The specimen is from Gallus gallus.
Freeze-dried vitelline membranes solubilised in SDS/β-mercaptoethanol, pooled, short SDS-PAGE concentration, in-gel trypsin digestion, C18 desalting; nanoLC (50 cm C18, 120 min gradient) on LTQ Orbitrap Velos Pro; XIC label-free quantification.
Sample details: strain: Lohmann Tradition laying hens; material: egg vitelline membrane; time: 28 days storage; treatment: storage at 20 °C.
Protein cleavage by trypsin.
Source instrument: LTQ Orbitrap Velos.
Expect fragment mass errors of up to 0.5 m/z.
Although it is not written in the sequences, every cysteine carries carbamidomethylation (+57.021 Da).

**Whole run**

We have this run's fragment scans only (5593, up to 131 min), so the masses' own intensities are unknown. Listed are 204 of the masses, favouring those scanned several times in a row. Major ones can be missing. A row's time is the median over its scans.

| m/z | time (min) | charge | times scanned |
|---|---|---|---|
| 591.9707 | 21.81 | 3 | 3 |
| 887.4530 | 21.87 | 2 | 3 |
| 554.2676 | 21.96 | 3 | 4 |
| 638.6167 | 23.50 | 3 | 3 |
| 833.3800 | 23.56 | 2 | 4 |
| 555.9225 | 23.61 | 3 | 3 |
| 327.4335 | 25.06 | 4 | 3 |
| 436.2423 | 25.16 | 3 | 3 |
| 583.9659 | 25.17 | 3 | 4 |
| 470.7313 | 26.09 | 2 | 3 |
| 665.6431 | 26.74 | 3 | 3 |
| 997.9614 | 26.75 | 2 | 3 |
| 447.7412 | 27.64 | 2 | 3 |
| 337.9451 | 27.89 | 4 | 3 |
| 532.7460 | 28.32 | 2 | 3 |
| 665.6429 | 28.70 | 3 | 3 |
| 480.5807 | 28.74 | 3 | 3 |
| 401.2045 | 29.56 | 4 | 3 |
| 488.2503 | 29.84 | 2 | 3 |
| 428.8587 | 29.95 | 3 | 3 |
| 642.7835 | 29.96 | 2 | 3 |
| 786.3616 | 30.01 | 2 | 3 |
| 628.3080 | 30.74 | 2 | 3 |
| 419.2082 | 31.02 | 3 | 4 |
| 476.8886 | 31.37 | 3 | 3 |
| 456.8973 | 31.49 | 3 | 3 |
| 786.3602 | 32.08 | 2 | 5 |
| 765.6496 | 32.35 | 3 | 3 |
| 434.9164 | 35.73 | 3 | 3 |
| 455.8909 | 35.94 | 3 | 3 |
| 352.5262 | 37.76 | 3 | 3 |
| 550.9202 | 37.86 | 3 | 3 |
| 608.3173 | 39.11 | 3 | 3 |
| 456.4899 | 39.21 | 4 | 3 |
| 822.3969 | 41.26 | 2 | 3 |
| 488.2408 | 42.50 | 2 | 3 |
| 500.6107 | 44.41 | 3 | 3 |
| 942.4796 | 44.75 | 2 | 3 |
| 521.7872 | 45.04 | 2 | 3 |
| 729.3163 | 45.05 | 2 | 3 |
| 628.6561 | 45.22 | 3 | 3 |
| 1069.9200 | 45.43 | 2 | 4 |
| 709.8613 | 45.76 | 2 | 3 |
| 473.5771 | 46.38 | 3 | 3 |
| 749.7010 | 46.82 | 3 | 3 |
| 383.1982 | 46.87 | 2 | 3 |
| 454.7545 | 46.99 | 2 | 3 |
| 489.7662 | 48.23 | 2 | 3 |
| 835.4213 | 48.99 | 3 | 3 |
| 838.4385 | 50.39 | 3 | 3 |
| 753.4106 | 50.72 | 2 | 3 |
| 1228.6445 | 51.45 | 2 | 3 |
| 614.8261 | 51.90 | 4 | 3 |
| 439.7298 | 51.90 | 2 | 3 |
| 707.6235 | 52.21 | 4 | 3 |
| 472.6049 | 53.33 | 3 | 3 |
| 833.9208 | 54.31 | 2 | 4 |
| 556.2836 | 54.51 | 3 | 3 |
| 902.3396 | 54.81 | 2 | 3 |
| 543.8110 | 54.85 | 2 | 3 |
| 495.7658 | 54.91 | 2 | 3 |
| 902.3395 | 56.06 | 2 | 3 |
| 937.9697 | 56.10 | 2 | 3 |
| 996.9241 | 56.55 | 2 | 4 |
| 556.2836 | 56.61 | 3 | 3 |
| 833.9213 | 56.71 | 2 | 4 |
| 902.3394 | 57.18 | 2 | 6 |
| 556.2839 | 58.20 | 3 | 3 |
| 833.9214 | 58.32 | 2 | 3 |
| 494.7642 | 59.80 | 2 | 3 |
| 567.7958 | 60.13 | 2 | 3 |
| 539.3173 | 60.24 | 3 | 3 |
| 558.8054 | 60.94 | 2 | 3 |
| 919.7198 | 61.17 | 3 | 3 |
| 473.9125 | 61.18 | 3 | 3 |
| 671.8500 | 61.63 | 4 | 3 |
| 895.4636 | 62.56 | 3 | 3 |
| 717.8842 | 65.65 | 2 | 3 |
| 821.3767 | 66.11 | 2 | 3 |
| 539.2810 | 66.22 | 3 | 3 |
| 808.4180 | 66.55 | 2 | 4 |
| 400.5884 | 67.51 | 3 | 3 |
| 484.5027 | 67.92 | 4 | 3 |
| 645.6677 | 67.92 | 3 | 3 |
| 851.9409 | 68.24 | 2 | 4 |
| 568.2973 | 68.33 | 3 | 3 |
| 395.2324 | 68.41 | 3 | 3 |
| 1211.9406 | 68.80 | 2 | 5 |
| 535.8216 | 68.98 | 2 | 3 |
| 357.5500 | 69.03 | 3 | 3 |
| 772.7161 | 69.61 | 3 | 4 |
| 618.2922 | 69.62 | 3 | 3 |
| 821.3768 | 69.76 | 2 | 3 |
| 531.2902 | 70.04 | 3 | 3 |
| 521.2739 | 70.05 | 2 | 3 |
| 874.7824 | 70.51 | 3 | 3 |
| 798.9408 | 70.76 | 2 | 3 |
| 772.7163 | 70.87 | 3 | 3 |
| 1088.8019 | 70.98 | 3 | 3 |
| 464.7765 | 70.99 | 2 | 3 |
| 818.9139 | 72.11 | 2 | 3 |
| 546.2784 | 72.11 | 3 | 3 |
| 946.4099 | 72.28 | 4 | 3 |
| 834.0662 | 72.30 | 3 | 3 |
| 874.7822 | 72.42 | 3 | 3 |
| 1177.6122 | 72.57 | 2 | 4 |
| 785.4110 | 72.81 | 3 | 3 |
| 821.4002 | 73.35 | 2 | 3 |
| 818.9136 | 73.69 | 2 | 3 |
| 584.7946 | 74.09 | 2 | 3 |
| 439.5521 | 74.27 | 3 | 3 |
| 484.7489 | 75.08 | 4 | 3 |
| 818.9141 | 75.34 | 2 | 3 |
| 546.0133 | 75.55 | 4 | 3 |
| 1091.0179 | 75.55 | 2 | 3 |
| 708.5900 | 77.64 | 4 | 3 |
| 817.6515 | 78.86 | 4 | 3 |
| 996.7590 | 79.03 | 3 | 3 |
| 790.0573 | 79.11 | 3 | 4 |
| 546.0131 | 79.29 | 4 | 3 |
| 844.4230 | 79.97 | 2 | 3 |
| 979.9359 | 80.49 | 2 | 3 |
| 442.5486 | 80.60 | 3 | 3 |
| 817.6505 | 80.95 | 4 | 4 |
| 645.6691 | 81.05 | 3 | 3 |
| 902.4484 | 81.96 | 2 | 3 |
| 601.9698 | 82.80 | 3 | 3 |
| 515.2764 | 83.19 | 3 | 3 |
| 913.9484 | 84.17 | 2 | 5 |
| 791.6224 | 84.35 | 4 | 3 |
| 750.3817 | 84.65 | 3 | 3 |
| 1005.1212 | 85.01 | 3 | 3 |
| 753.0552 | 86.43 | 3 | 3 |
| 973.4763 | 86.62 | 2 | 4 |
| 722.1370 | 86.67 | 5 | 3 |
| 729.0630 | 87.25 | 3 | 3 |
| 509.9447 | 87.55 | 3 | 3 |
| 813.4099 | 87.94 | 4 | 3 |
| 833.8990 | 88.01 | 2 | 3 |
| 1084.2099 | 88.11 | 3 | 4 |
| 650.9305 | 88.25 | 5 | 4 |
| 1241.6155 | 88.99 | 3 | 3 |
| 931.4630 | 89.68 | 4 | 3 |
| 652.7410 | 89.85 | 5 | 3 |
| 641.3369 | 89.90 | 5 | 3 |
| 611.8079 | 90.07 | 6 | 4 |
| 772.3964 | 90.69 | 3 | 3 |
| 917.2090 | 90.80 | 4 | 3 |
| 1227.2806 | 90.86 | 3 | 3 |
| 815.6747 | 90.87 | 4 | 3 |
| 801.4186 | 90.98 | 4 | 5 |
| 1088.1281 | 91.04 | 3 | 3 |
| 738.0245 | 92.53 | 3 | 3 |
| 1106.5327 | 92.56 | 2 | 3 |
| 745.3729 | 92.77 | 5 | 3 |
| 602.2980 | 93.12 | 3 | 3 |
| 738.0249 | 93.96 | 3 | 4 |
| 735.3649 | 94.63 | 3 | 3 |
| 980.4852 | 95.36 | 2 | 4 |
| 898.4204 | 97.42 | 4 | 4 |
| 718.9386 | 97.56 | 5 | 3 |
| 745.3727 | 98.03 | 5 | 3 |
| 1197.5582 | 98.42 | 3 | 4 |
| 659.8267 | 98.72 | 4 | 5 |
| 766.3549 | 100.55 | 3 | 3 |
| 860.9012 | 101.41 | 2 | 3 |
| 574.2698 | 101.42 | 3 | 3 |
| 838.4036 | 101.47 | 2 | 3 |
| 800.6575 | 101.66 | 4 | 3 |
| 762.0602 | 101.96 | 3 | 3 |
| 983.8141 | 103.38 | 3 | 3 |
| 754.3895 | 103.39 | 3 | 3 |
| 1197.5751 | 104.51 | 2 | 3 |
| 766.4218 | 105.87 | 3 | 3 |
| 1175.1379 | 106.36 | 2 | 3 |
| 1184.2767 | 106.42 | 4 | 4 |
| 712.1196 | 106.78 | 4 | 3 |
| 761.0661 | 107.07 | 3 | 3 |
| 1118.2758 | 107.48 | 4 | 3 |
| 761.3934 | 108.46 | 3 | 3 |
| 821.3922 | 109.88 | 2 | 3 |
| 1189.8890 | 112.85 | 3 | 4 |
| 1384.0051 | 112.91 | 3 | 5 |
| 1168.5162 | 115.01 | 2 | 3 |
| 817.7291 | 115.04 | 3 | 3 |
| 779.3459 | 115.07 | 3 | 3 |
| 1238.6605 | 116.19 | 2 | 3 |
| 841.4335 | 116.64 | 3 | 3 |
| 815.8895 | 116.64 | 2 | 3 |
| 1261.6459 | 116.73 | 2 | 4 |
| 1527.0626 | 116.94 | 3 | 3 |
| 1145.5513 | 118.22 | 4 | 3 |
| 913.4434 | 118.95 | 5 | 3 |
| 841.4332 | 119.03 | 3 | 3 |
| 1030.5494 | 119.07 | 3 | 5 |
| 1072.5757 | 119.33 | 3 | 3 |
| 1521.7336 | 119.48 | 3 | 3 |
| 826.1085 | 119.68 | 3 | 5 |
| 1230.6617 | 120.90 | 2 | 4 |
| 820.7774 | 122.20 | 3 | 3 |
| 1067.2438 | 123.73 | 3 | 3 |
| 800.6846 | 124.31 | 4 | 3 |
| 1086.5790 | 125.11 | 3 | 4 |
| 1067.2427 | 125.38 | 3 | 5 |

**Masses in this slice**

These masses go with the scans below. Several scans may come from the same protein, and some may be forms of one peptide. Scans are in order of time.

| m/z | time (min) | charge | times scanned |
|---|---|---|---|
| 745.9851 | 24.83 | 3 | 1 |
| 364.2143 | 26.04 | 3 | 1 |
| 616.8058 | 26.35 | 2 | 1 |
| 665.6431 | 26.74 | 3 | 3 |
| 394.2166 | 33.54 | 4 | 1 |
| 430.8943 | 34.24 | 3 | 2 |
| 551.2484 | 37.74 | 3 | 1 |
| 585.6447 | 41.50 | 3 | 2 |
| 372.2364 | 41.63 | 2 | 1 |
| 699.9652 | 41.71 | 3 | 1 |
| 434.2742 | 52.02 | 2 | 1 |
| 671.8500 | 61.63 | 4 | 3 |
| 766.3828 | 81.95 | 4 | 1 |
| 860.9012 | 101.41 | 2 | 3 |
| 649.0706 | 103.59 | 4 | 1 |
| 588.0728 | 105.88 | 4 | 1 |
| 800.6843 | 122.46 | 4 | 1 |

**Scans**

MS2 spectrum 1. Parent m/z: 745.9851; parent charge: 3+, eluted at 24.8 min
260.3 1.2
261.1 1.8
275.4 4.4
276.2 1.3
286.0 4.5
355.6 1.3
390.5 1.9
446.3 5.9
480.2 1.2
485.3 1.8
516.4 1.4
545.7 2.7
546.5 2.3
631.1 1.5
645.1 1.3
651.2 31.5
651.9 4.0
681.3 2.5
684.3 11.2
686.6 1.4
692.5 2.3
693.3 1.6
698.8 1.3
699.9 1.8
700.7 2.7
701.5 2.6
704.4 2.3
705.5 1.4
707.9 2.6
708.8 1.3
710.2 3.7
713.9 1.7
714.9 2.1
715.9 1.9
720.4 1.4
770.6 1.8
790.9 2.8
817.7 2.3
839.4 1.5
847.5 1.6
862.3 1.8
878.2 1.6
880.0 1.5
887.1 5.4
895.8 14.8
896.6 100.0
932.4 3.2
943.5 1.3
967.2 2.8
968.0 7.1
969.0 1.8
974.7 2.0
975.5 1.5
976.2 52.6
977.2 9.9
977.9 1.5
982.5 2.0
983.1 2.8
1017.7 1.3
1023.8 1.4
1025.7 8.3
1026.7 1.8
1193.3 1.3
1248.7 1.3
Top hit: DAVCPNLCTDDRDCPGDKK
Probability: 0.99
Protein: WAP four-disulfide core domain 2 (WFDC2, A0A8V0YTD7)
Peaks accounted for: y2 = 275.4, b4 = 446.3, y16+++ = 651.2, y17+++ = 684.3, y6 = 704.4, y18+++ = 707.9, b15++ = 895.8, y16-H2O++ = 967.2, y16++ = 976.2, y17++ = 1025.7

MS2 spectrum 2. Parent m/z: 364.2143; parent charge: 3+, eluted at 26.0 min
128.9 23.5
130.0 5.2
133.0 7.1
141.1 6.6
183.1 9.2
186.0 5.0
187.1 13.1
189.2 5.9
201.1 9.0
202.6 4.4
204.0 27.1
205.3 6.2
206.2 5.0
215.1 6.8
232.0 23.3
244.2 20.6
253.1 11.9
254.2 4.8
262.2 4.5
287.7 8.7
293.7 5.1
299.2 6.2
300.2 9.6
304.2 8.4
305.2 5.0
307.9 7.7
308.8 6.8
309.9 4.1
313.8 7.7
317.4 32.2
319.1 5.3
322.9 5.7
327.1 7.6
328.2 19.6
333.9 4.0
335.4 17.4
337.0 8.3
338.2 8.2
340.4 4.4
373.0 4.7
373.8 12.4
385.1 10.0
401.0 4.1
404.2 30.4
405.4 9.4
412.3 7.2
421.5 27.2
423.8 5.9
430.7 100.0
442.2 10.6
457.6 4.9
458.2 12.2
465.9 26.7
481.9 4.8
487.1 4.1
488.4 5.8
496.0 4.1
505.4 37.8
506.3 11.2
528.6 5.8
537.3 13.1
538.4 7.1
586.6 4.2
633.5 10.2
Top hit: CAIIKTSLGK
Probability: 0.99
Protein: HEP21 secreted LY6/PLAUR domain containing, MHCB region (HEP21, E6N1V2)
Peaks accounted for: y2-NH3 = 187.1, y2 or a2 = 204.0, b2 = 232.0, y5++ = 253.1, y3-NH3 = 300.2, y6++ or y3 = 317.4, b6-H2O++ = 335.4, y7++ = 373.8, y4 = 404.2, y4 M+1 = 405.4, y8++ = 430.7, b4 = 458.2, y9++ = 465.9, y5 = 505.4, y5 M+1 = 506.3, y6 = 633.5

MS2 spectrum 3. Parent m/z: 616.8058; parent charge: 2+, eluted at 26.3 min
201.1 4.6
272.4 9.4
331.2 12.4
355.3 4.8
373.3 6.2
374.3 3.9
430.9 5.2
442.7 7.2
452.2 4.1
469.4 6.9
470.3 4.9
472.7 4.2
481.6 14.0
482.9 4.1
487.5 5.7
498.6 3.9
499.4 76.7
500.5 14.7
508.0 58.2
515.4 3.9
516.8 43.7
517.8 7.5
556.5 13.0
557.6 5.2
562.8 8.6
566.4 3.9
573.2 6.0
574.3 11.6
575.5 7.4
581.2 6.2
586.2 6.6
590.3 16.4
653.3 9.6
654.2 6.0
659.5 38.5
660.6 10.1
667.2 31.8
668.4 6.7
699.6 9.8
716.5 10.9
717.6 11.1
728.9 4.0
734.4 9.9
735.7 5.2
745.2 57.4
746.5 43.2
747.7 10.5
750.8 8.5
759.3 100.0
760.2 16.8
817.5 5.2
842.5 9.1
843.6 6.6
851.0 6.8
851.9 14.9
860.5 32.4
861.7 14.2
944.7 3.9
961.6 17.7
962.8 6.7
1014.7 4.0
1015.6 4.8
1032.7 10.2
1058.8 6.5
Top hit: SLATNSCPNIR
Probability: 0.99
Protein: Bactericidal permeability-increasing protein (BPIFCB, A0A8V0YZ43)
Peaks accounted for: b2 = 201.1, b3 = 272.4, b4-H2O = 355.3, b4 = 373.3, y7++ = 430.9, b5-H2O = 469.4, y8++ = 481.6, b5 = 487.5, y4 = 499.4, y4 M+1 = 500.5, y9-H2O++ = 508.0, y9++ = 516.8, b6 = 574.3, y5 = 659.5, y5 M+1 = 660.6, b7-H2O = 716.5, b7 = 734.4, y6 = 746.5, y6 M+1 = 747.7, y7-H2O = 842.5, y7 = 860.5, y7 M+1 = 861.7, y8 = 961.6, y8 M+1 = 962.8, y9-NH3 = 1015.6, y9 = 1032.7

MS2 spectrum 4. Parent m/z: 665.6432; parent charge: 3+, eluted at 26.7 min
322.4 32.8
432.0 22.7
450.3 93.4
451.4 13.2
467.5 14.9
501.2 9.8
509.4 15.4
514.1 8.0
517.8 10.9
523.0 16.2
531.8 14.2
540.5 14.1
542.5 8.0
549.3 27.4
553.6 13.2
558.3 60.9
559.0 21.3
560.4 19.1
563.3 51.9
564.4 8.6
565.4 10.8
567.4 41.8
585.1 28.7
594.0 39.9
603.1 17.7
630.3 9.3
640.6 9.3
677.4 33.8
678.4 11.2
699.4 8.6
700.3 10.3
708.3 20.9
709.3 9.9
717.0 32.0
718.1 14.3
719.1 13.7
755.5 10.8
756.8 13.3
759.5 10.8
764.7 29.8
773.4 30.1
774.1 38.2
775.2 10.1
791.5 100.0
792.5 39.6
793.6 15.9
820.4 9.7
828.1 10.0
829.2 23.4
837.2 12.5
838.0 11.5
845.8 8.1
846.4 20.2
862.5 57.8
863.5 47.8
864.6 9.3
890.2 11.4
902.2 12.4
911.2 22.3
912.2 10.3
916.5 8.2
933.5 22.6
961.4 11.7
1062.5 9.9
Top hit: SEKSQGGGDDTAANNIQFR
Probability: 0.99
Protein: Vitelline membrane outer layer protein 1 (VMO1, P41366)
Peaks accounted for: y2 = 322.4, y3 = 450.3, y3 M+1 = 451.4, y9++ = 517.8, b11++ = 531.8, b12-H2O++ = 558.3, y4 = 563.3, y4 M+1 = 564.4, b12++ = 567.4, y17+++ or b13-H2O++ = 594.0, b13++ = 603.1, y5 = 677.4, y5 M+1 = 678.4, b15++ = 717.0, b16++ or y6-H2O = 773.4, y6 = 791.5, y6 M+1 = 792.5, b9 = 846.4, y7 = 862.5, y17++ = 890.2, b18++ = 911.2, y8-NH3 = 916.5, y8 = 933.5, b10 = 961.4, b11 = 1062.5

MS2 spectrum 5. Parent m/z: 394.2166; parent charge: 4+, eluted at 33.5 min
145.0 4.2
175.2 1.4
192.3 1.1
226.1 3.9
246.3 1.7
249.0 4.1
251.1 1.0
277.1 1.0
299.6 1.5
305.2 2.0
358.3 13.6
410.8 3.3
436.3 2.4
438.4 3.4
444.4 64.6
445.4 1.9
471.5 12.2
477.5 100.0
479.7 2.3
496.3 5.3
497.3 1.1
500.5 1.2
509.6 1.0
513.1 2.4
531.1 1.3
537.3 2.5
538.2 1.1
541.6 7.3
Top hit: GSVTRDSVYILHAR
Probability: 0.99
Protein: Zona pellucida glycoprotein 1 (ZP1, A0A8V0Z7G6)
Peaks accounted for: b2 = 145.0, y10+++ = 410.8, y7++ = 436.3, y11+++ = 444.4, y12+++ = 477.5, y8++ = 479.7, y4 = 496.3, y4 M+1 = 497.3, y9++ = 537.3

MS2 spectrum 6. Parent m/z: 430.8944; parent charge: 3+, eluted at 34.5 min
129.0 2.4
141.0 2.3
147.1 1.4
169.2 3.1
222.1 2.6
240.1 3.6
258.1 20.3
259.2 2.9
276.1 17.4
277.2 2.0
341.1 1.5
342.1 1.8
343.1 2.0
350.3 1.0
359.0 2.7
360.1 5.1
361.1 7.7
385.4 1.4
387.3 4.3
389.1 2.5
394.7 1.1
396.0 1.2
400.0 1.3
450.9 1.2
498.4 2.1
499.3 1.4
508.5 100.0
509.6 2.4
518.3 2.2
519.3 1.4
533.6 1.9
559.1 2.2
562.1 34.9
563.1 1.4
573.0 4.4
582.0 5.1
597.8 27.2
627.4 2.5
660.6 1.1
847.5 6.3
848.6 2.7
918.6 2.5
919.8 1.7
Top hit: PAGYEILRDEK
Probability: 0.99
Protein: Zona pellucida glycoprotein 1 (ZP1, A0A8V0Z7G6)
Peaks accounted for: y1-H2O = 129.0, a2 = 141.0, b2 = 169.2, y2-H2O = 258.1, y2 = 276.1, y6++ = 387.3, b4 = 389.1, b9++ = 508.5, b5 = 518.3, y9++ = 562.1, b10++ = 573.0, y10++ = 597.8

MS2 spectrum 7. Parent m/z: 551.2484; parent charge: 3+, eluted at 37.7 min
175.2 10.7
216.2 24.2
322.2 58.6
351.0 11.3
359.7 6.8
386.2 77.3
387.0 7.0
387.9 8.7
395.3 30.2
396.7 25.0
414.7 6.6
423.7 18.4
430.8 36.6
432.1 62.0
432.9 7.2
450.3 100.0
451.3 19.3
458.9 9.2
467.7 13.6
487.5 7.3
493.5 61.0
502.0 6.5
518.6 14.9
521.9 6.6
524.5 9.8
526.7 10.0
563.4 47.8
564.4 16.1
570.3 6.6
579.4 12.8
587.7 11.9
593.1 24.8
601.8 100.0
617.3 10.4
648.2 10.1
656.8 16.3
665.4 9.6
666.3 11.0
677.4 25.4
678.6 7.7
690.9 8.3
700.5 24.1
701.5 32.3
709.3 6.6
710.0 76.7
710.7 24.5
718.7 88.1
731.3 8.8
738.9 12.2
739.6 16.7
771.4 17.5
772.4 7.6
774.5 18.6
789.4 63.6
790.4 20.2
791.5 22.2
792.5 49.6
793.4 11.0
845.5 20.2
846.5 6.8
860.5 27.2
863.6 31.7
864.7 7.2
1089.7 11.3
Compared with scan 4, this peptide measures about 343.18 Da lighter. Recurring here: that scan's y2, y3, y4 and y5. Shifted by that mass, divided by the ion's charge: scan 4's b18++ to 739.6 (b15++ here), y17++ to 718.7 (y14++ here).
Top hit: SQGGGDDTAAN(+0.98)NIQFR
Probability: 0.65
Close rivals: SQGGGDDTAANN(+0.98)IQFR, probability 0.30
Protein: Vitelline membrane outer layer protein 1 (VMO1, P41366)
Peaks accounted for, taking the likeliest candidate: y1 = 175.2, b2 = 216.2, y2 = 322.2, b8++ = 359.7, b9-H2O++ = 386.2, b9++ = 395.3, b10++ = 430.8, y3 = 450.3, y3 M+1 = 451.3, y8++ = 467.7, y9++ = 518.6, y4 = 563.4, y4 M+1 = 564.4, b13-H2O++ = 593.1, b13++ = 601.8, b7 = 617.3, y5 = 677.4, y5 M+1 = 678.6, y14++ = 718.7, b15++ = 739.6, b9-H2O = 771.4, b9 = 789.4, b9 M+1 = 790.4, y6 = 792.5, y6 M+1 = 793.4, y7-H2O = 845.5, b10 = 860.5, y7 = 863.6, y7 M+1 = 864.7

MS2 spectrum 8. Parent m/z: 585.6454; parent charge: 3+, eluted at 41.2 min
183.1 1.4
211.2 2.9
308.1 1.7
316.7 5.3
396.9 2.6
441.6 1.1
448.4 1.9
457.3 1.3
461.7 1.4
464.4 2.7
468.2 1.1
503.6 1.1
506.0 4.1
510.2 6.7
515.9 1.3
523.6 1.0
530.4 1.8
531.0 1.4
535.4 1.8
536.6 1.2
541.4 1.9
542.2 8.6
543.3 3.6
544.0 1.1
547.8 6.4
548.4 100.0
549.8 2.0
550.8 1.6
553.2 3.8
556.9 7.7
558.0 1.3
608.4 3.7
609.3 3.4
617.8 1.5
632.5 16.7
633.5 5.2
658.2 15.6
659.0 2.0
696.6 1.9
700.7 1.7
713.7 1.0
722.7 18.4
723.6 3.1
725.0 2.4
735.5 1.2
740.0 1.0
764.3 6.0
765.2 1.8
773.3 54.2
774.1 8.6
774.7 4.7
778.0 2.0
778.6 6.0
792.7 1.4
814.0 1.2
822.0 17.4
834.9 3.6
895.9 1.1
Top hit: LPTEVRPGLCPATSTR
Probability: 0.99
Protein: WAP four-disulfide core domain 2 (WFDC2, A0A8V0YTD7)
Peaks accounted for: b2 = 211.2, y6++ = 316.7, y7++ = 396.9, y4 = 464.4, y15-H2O+++ = 542.2, y15+++ = 548.4, y11++ = 608.4, y6 = 632.5, y6 M+1 = 633.5, y12++ = 658.2, y13++ = 722.7, y14++ = 773.3

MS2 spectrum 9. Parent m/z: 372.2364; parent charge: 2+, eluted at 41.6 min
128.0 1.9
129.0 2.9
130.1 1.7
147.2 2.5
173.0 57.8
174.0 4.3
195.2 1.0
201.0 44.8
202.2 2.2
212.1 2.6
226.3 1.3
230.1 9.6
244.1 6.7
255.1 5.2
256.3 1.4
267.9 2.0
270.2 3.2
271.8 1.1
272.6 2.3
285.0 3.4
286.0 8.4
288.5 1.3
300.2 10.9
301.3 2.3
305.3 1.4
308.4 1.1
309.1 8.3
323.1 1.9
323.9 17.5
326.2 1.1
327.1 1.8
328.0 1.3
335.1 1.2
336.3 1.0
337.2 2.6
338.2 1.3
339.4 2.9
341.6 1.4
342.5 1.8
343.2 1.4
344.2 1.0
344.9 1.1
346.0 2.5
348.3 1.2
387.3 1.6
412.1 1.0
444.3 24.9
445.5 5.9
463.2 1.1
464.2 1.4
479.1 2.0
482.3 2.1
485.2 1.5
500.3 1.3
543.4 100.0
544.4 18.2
Top hit: SLVSIPK
Probability: 0.95
Protein: Chicken beta-microseminoprotein-like 3 (A0A8M0FGD4)
Peaks accounted for: y1-H2O = 129.0, y1 = 147.2, a2 = 173.0, b2 = 201.0, y2 = 244.1, b3 = 300.2, y4 = 444.3, b5-H2O = 482.3, y5 = 543.4, y5 M+1 = 544.4

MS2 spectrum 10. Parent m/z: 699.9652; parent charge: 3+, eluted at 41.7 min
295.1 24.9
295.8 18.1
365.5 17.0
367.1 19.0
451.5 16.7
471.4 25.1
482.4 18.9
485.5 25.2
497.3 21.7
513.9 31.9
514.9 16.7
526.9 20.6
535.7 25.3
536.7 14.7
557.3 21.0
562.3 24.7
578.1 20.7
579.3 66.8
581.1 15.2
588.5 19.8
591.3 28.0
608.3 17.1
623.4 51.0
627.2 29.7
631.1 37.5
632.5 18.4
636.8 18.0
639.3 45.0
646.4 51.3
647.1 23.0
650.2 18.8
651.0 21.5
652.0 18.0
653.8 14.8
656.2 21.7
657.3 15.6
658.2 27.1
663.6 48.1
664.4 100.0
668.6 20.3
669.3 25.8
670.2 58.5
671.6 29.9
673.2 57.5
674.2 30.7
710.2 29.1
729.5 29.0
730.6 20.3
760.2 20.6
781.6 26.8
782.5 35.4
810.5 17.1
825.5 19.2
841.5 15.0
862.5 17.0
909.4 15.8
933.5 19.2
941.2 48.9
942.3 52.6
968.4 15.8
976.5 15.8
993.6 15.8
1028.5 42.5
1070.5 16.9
Top hit: KCCFSGCGLSCTTPYTAK
Probability: 0.90
Protein: WAP four-disulfide core domain 2 (WFDC2, A0A8V0YTD7)
Peaks accounted for: y8++ = 471.4, y4 = 482.4, b9-H2O++ = 526.9, b9++ = 535.7, y5-NH3 or y10-H2O++ = 562.3, y5 or b10++ = 579.3, b13++ = 760.2, y7 = 781.6, y15++ = 825.5, b16++ or y8 = 941.2, b17++ or y17-H2O++ = 976.5, y9 = 1028.5, b9 = 1070.5

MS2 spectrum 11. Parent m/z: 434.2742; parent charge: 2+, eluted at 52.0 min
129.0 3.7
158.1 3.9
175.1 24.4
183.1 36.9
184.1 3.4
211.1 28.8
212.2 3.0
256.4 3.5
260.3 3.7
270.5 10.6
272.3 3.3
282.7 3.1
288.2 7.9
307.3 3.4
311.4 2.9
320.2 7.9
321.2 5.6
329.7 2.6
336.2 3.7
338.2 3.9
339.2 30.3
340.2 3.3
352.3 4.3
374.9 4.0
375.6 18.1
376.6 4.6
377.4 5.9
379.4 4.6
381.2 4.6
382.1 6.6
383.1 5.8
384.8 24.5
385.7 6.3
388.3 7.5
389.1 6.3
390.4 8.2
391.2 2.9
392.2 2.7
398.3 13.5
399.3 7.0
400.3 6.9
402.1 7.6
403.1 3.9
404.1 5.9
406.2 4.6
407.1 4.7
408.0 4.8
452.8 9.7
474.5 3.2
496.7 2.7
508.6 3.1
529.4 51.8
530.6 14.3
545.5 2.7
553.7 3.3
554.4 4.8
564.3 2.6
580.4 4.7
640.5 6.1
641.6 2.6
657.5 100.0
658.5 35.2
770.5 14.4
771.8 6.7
Top hit: PLQLQLR
Probability: 0.98
Protein: Zona pellucida glycoprotein 1 (ZP1, A0A8V0Z7G6)
Peaks accounted for: y1 = 175.1, a2 = 183.1, b2 = 211.1, y2 = 288.2, b3 = 339.2, y3-H2O = 398.3, y4 = 529.4, y4 M+1 = 530.6, b5 = 580.4, y5 = 657.5, y5 M+1 = 658.5, y6 = 770.5

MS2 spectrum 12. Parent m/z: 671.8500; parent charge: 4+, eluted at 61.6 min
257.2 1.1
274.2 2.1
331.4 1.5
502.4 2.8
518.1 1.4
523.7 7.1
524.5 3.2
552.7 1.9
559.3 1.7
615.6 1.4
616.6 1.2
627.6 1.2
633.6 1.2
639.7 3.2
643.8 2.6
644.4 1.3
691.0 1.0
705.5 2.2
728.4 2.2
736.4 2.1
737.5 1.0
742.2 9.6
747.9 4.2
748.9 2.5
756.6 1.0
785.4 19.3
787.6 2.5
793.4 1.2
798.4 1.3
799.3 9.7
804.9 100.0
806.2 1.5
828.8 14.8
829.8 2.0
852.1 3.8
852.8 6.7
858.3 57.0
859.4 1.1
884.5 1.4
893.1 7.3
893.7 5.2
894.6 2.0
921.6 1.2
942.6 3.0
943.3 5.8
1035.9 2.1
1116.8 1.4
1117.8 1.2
Top hit: ICGLQTKVESPQGLRDDTALNNVR
Probability: 0.99
Protein: Vitelline membrane outer layer protein 1 (VMO1, P41366)
Peaks accounted for: y4 = 502.4, y13++ = 736.4, y20-H2O+++ or y20-NH3+++ = 742.2, y14++ = 785.4, y7 = 787.6, y15++ = 828.8, y16++ = 893.1, y17++ = 942.6, b19++ = 1035.9

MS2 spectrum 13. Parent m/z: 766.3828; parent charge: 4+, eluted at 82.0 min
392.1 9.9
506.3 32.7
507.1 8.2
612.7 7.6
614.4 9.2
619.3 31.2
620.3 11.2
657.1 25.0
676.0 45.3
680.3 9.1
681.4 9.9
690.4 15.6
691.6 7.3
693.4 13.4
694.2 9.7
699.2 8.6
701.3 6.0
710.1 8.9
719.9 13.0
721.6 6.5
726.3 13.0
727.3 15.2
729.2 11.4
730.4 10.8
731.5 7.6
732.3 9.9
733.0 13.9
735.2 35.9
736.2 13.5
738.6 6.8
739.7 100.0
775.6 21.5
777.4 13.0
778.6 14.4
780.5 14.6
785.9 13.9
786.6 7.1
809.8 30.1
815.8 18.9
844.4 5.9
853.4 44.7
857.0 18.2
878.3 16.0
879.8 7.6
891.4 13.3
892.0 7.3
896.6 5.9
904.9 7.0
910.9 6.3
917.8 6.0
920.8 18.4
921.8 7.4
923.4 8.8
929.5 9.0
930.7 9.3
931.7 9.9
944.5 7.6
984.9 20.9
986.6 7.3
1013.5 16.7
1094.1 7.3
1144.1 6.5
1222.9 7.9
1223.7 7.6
Top hit: CAIIKTSLGKVTLYYQQGCTSALNCGR
Probability: 0.99
Protein: HEP21 secreted LY6/PLAUR domain containing, MHCB region (HEP21, E6N1V2)
Peaks accounted for: y3 = 392.1, y4 = 506.3, y4 M+1 = 507.1, y5 = 619.3, y5 M+1 = 620.3, b17+++ = 657.1, b18+++ = 676.0, y6 = 690.4, y6 M+1 = 691.6, b13++ = 693.4, y19+++ = 726.3, b19+++ = 729.2, y7 = 777.4, b23+++ = 853.4, b15++ = 857.0, y8 = 878.3, b24+++ = 891.4, b16++ = 920.8, b9 = 944.5, b17++ = 984.9, b18++ = 1013.5, b22++ = 1222.9

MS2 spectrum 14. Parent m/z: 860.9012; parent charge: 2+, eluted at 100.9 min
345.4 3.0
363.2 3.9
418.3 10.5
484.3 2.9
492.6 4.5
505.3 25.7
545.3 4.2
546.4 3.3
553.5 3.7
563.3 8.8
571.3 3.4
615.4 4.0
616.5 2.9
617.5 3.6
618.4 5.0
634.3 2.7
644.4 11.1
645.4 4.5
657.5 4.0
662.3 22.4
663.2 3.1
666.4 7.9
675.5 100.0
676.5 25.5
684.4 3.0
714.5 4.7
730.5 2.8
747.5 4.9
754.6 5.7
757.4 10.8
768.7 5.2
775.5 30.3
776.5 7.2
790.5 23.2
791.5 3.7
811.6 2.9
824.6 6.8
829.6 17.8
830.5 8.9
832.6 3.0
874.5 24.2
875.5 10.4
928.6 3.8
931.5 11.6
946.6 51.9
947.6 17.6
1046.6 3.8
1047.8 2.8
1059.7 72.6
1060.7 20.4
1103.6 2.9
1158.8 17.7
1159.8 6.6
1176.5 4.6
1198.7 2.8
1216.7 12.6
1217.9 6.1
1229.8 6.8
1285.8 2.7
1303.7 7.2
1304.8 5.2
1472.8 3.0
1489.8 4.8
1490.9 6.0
Top hit: CSDEAVLVGDGLSWGR
Probability: 0.99
Protein: Vitelline membrane outer layer protein 1 (VMO1, P41366)
Peaks accounted for: b3 = 363.2, y3 = 418.3, y4 = 505.3, b5-H2O = 545.3, b5 = 563.3, y5 = 618.4, a6 = 634.3, b6-H2O = 644.4, y6-H2O = 657.5, b6 = 662.3, b6 M+1 = 663.2, y6 = 675.5, y6 M+1 = 676.5, a7 = 747.5, b7-H2O = 757.4, b7 = 775.5, b7 M+1 = 776.5, y7 = 790.5, y7 M+1 = 791.5, y8-H2O = 829.6, b8 = 874.5, b8 M+1 = 875.5, y9-H2O = 928.6, b9 = 931.5, y9 = 946.6, y9 M+1 = 947.6, b10 = 1046.6, b10 M+1 = 1047.8, y10 = 1059.7, y10 M+1 = 1060.7, b11 = 1103.6, y11 = 1158.8, y11 M+1 = 1159.8, b12-H2O = 1198.7, b12 = 1216.7, b12 M+1 = 1217.9, y12 = 1229.8, b13-H2O = 1285.8, b13 = 1303.7, b13 M+1 = 1304.8, b14 = 1489.8

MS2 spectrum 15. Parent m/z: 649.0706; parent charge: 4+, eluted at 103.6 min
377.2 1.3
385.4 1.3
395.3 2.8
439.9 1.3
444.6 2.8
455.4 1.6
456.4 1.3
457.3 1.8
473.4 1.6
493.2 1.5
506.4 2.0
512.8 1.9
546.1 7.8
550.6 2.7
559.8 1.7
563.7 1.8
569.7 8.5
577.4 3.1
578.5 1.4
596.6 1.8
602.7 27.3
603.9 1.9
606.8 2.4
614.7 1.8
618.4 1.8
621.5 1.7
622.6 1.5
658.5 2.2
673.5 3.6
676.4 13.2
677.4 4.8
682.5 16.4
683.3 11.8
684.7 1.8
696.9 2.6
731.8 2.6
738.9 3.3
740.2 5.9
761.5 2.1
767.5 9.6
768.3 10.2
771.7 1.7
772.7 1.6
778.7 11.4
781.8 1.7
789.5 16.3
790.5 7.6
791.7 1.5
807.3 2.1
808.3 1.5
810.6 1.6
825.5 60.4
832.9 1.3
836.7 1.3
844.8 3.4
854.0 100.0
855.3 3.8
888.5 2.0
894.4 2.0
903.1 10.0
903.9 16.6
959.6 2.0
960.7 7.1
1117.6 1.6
Top hit: no peptide assigned

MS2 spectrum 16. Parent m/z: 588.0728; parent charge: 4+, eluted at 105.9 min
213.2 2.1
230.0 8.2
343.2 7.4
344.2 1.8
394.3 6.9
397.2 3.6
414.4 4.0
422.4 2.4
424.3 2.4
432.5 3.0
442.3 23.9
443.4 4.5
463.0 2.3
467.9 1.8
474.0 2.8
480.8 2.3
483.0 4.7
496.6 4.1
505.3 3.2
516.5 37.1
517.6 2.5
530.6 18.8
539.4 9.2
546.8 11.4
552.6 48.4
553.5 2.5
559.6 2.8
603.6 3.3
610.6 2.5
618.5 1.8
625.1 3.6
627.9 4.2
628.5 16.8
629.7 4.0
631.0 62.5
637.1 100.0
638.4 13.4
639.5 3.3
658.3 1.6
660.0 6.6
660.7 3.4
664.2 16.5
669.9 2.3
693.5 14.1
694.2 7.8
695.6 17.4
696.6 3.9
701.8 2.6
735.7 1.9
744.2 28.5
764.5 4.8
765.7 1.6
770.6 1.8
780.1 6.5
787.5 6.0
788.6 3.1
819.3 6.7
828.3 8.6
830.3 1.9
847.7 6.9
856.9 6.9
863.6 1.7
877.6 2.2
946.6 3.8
Top hit: TQLVPVGPATLQLPFPSHYQR
Probability: 0.99
Protein: Zona pellucida glycoprotein 1 (ZP1, A0A8V0Z7G6)
Peaks accounted for: b2 = 230.0, b3 = 343.2, b4-H2O = 424.3, b4 = 442.3, b4 M+1 = 443.4, b10++ = 483.0, y8++ = 516.5, b11-H2O++ = 530.6, b5 or b11++ = 539.4, y14+++ = 552.6, y10++ = 637.1, b6 = 638.4, b6 M+1 = 639.5, b13++ = 660.0, y11++ = 693.5, b7 = 695.6, b7 M+1 = 696.6, y12++ = 744.2, y6 = 787.5, y6 M+1 = 788.6, y14++ = 828.3, b9 = 863.6

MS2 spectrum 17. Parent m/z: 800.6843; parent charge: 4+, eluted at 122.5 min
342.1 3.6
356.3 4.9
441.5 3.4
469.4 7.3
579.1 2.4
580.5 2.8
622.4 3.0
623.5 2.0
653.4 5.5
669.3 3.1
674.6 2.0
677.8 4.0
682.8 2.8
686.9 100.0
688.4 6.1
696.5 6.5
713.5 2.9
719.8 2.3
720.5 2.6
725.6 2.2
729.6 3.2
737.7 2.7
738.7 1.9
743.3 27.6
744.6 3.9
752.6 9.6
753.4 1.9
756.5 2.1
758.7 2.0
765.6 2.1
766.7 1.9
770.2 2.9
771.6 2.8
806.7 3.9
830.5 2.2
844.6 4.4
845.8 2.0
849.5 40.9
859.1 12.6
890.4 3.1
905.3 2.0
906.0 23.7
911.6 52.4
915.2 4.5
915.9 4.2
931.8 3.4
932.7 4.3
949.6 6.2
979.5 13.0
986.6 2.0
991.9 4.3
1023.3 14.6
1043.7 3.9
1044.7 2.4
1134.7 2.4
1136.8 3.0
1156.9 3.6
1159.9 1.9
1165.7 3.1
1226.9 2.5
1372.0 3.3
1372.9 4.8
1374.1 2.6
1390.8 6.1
Top hit: ILELPYASGDLSMLVLLPDEVSGLERIEK
Probability: 0.90
Protein: Ovalbumin-related protein Y (SERPINB14B, P01014)
Peaks accounted for: b3 = 356.3, b4 = 469.4, y12++ = 686.9, b6 = 729.6, y13++ or b14-H2O++ = 743.3, b14++ = 752.6, y7 = 844.6, y7 M+1 = 845.8, y16++ or b17-H2O++ = 906.0, y25+++ = 911.6, b17++ = 915.2, y8 = 931.8, b13 = 1390.8

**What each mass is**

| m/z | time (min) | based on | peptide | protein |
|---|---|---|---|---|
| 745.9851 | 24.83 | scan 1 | DAVCPNLCTDDRDCPGDKK | WFDC2 |
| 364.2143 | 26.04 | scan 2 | CAIIKTSLGK | HEP21 |
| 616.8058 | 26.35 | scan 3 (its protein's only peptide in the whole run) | SLATNSCPNIR | BPIFCB (rests on one peptide) |
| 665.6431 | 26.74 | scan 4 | SEKSQGGGDDTAANNIQFR | VMO1 |
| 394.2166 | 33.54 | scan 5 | GSVTRDSVYILHAR | ZP1 |
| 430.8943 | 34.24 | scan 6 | PAGYEILRDEK | ZP1 |
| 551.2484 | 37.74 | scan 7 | SQGGGDDTAAN(+0.98)NIQFR (site uncertain) | VMO1 |
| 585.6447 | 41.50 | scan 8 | LPTEVRPGLCPATSTR | WFDC2 |
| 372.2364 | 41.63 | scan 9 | SLVSIPK | Chicken beta-microseminoprotein-like 3 (A0A8M0FGD4) |
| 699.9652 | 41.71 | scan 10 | KCCFSGCGLSCTTPYTAK | WFDC2 |
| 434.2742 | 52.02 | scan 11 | PLQLQLR | ZP1 |
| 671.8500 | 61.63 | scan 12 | ICGLQTKVESPQGLRDDTALNNVR | VMO1 |
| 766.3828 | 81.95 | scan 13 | CAIIKTSLGKVTLYYQQGCTSALNCGR | HEP21 |
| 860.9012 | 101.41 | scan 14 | CSDEAVLVGDGLSWGR | VMO1 |
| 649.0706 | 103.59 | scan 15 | unassigned | - |
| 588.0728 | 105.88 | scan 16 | TQLVPVGPATLQLPFPSHYQR | ZP1 |
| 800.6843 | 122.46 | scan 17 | ILELPYASGDLSMLVLLPDEVSGLERIEK | SERPINB14B |

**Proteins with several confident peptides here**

- Scans 1, 8 and 10: 3 peptides of WAP four-disulfide core domain 2 (WFDC2, A0A8V0YTD7). These scans cover residues 153-188 and 230-245 of its 282 residues.
- Scans 2 and 13: 2 peptides of HEP21 secreted LY6/PLAUR domain containing, MHCB region (HEP21, E6N1V2). These scans cover residues 49-75 of its 107 residues.
- Scans 4, 7, 12 and 14: 4 peptides of Vitelline membrane outer layer protein 1 (VMO1, P41366). These scans cover residues 111-145 and 155-178 of its 183 residues.
- Scans 5, 6, 11 and 16: 4 peptides of Zona pellucida glycoprotein 1 (ZP1, A0A8V0Z7G6). These scans cover residues 170-180, 773-786, 815-821 and 898-918 of its 1100 residues.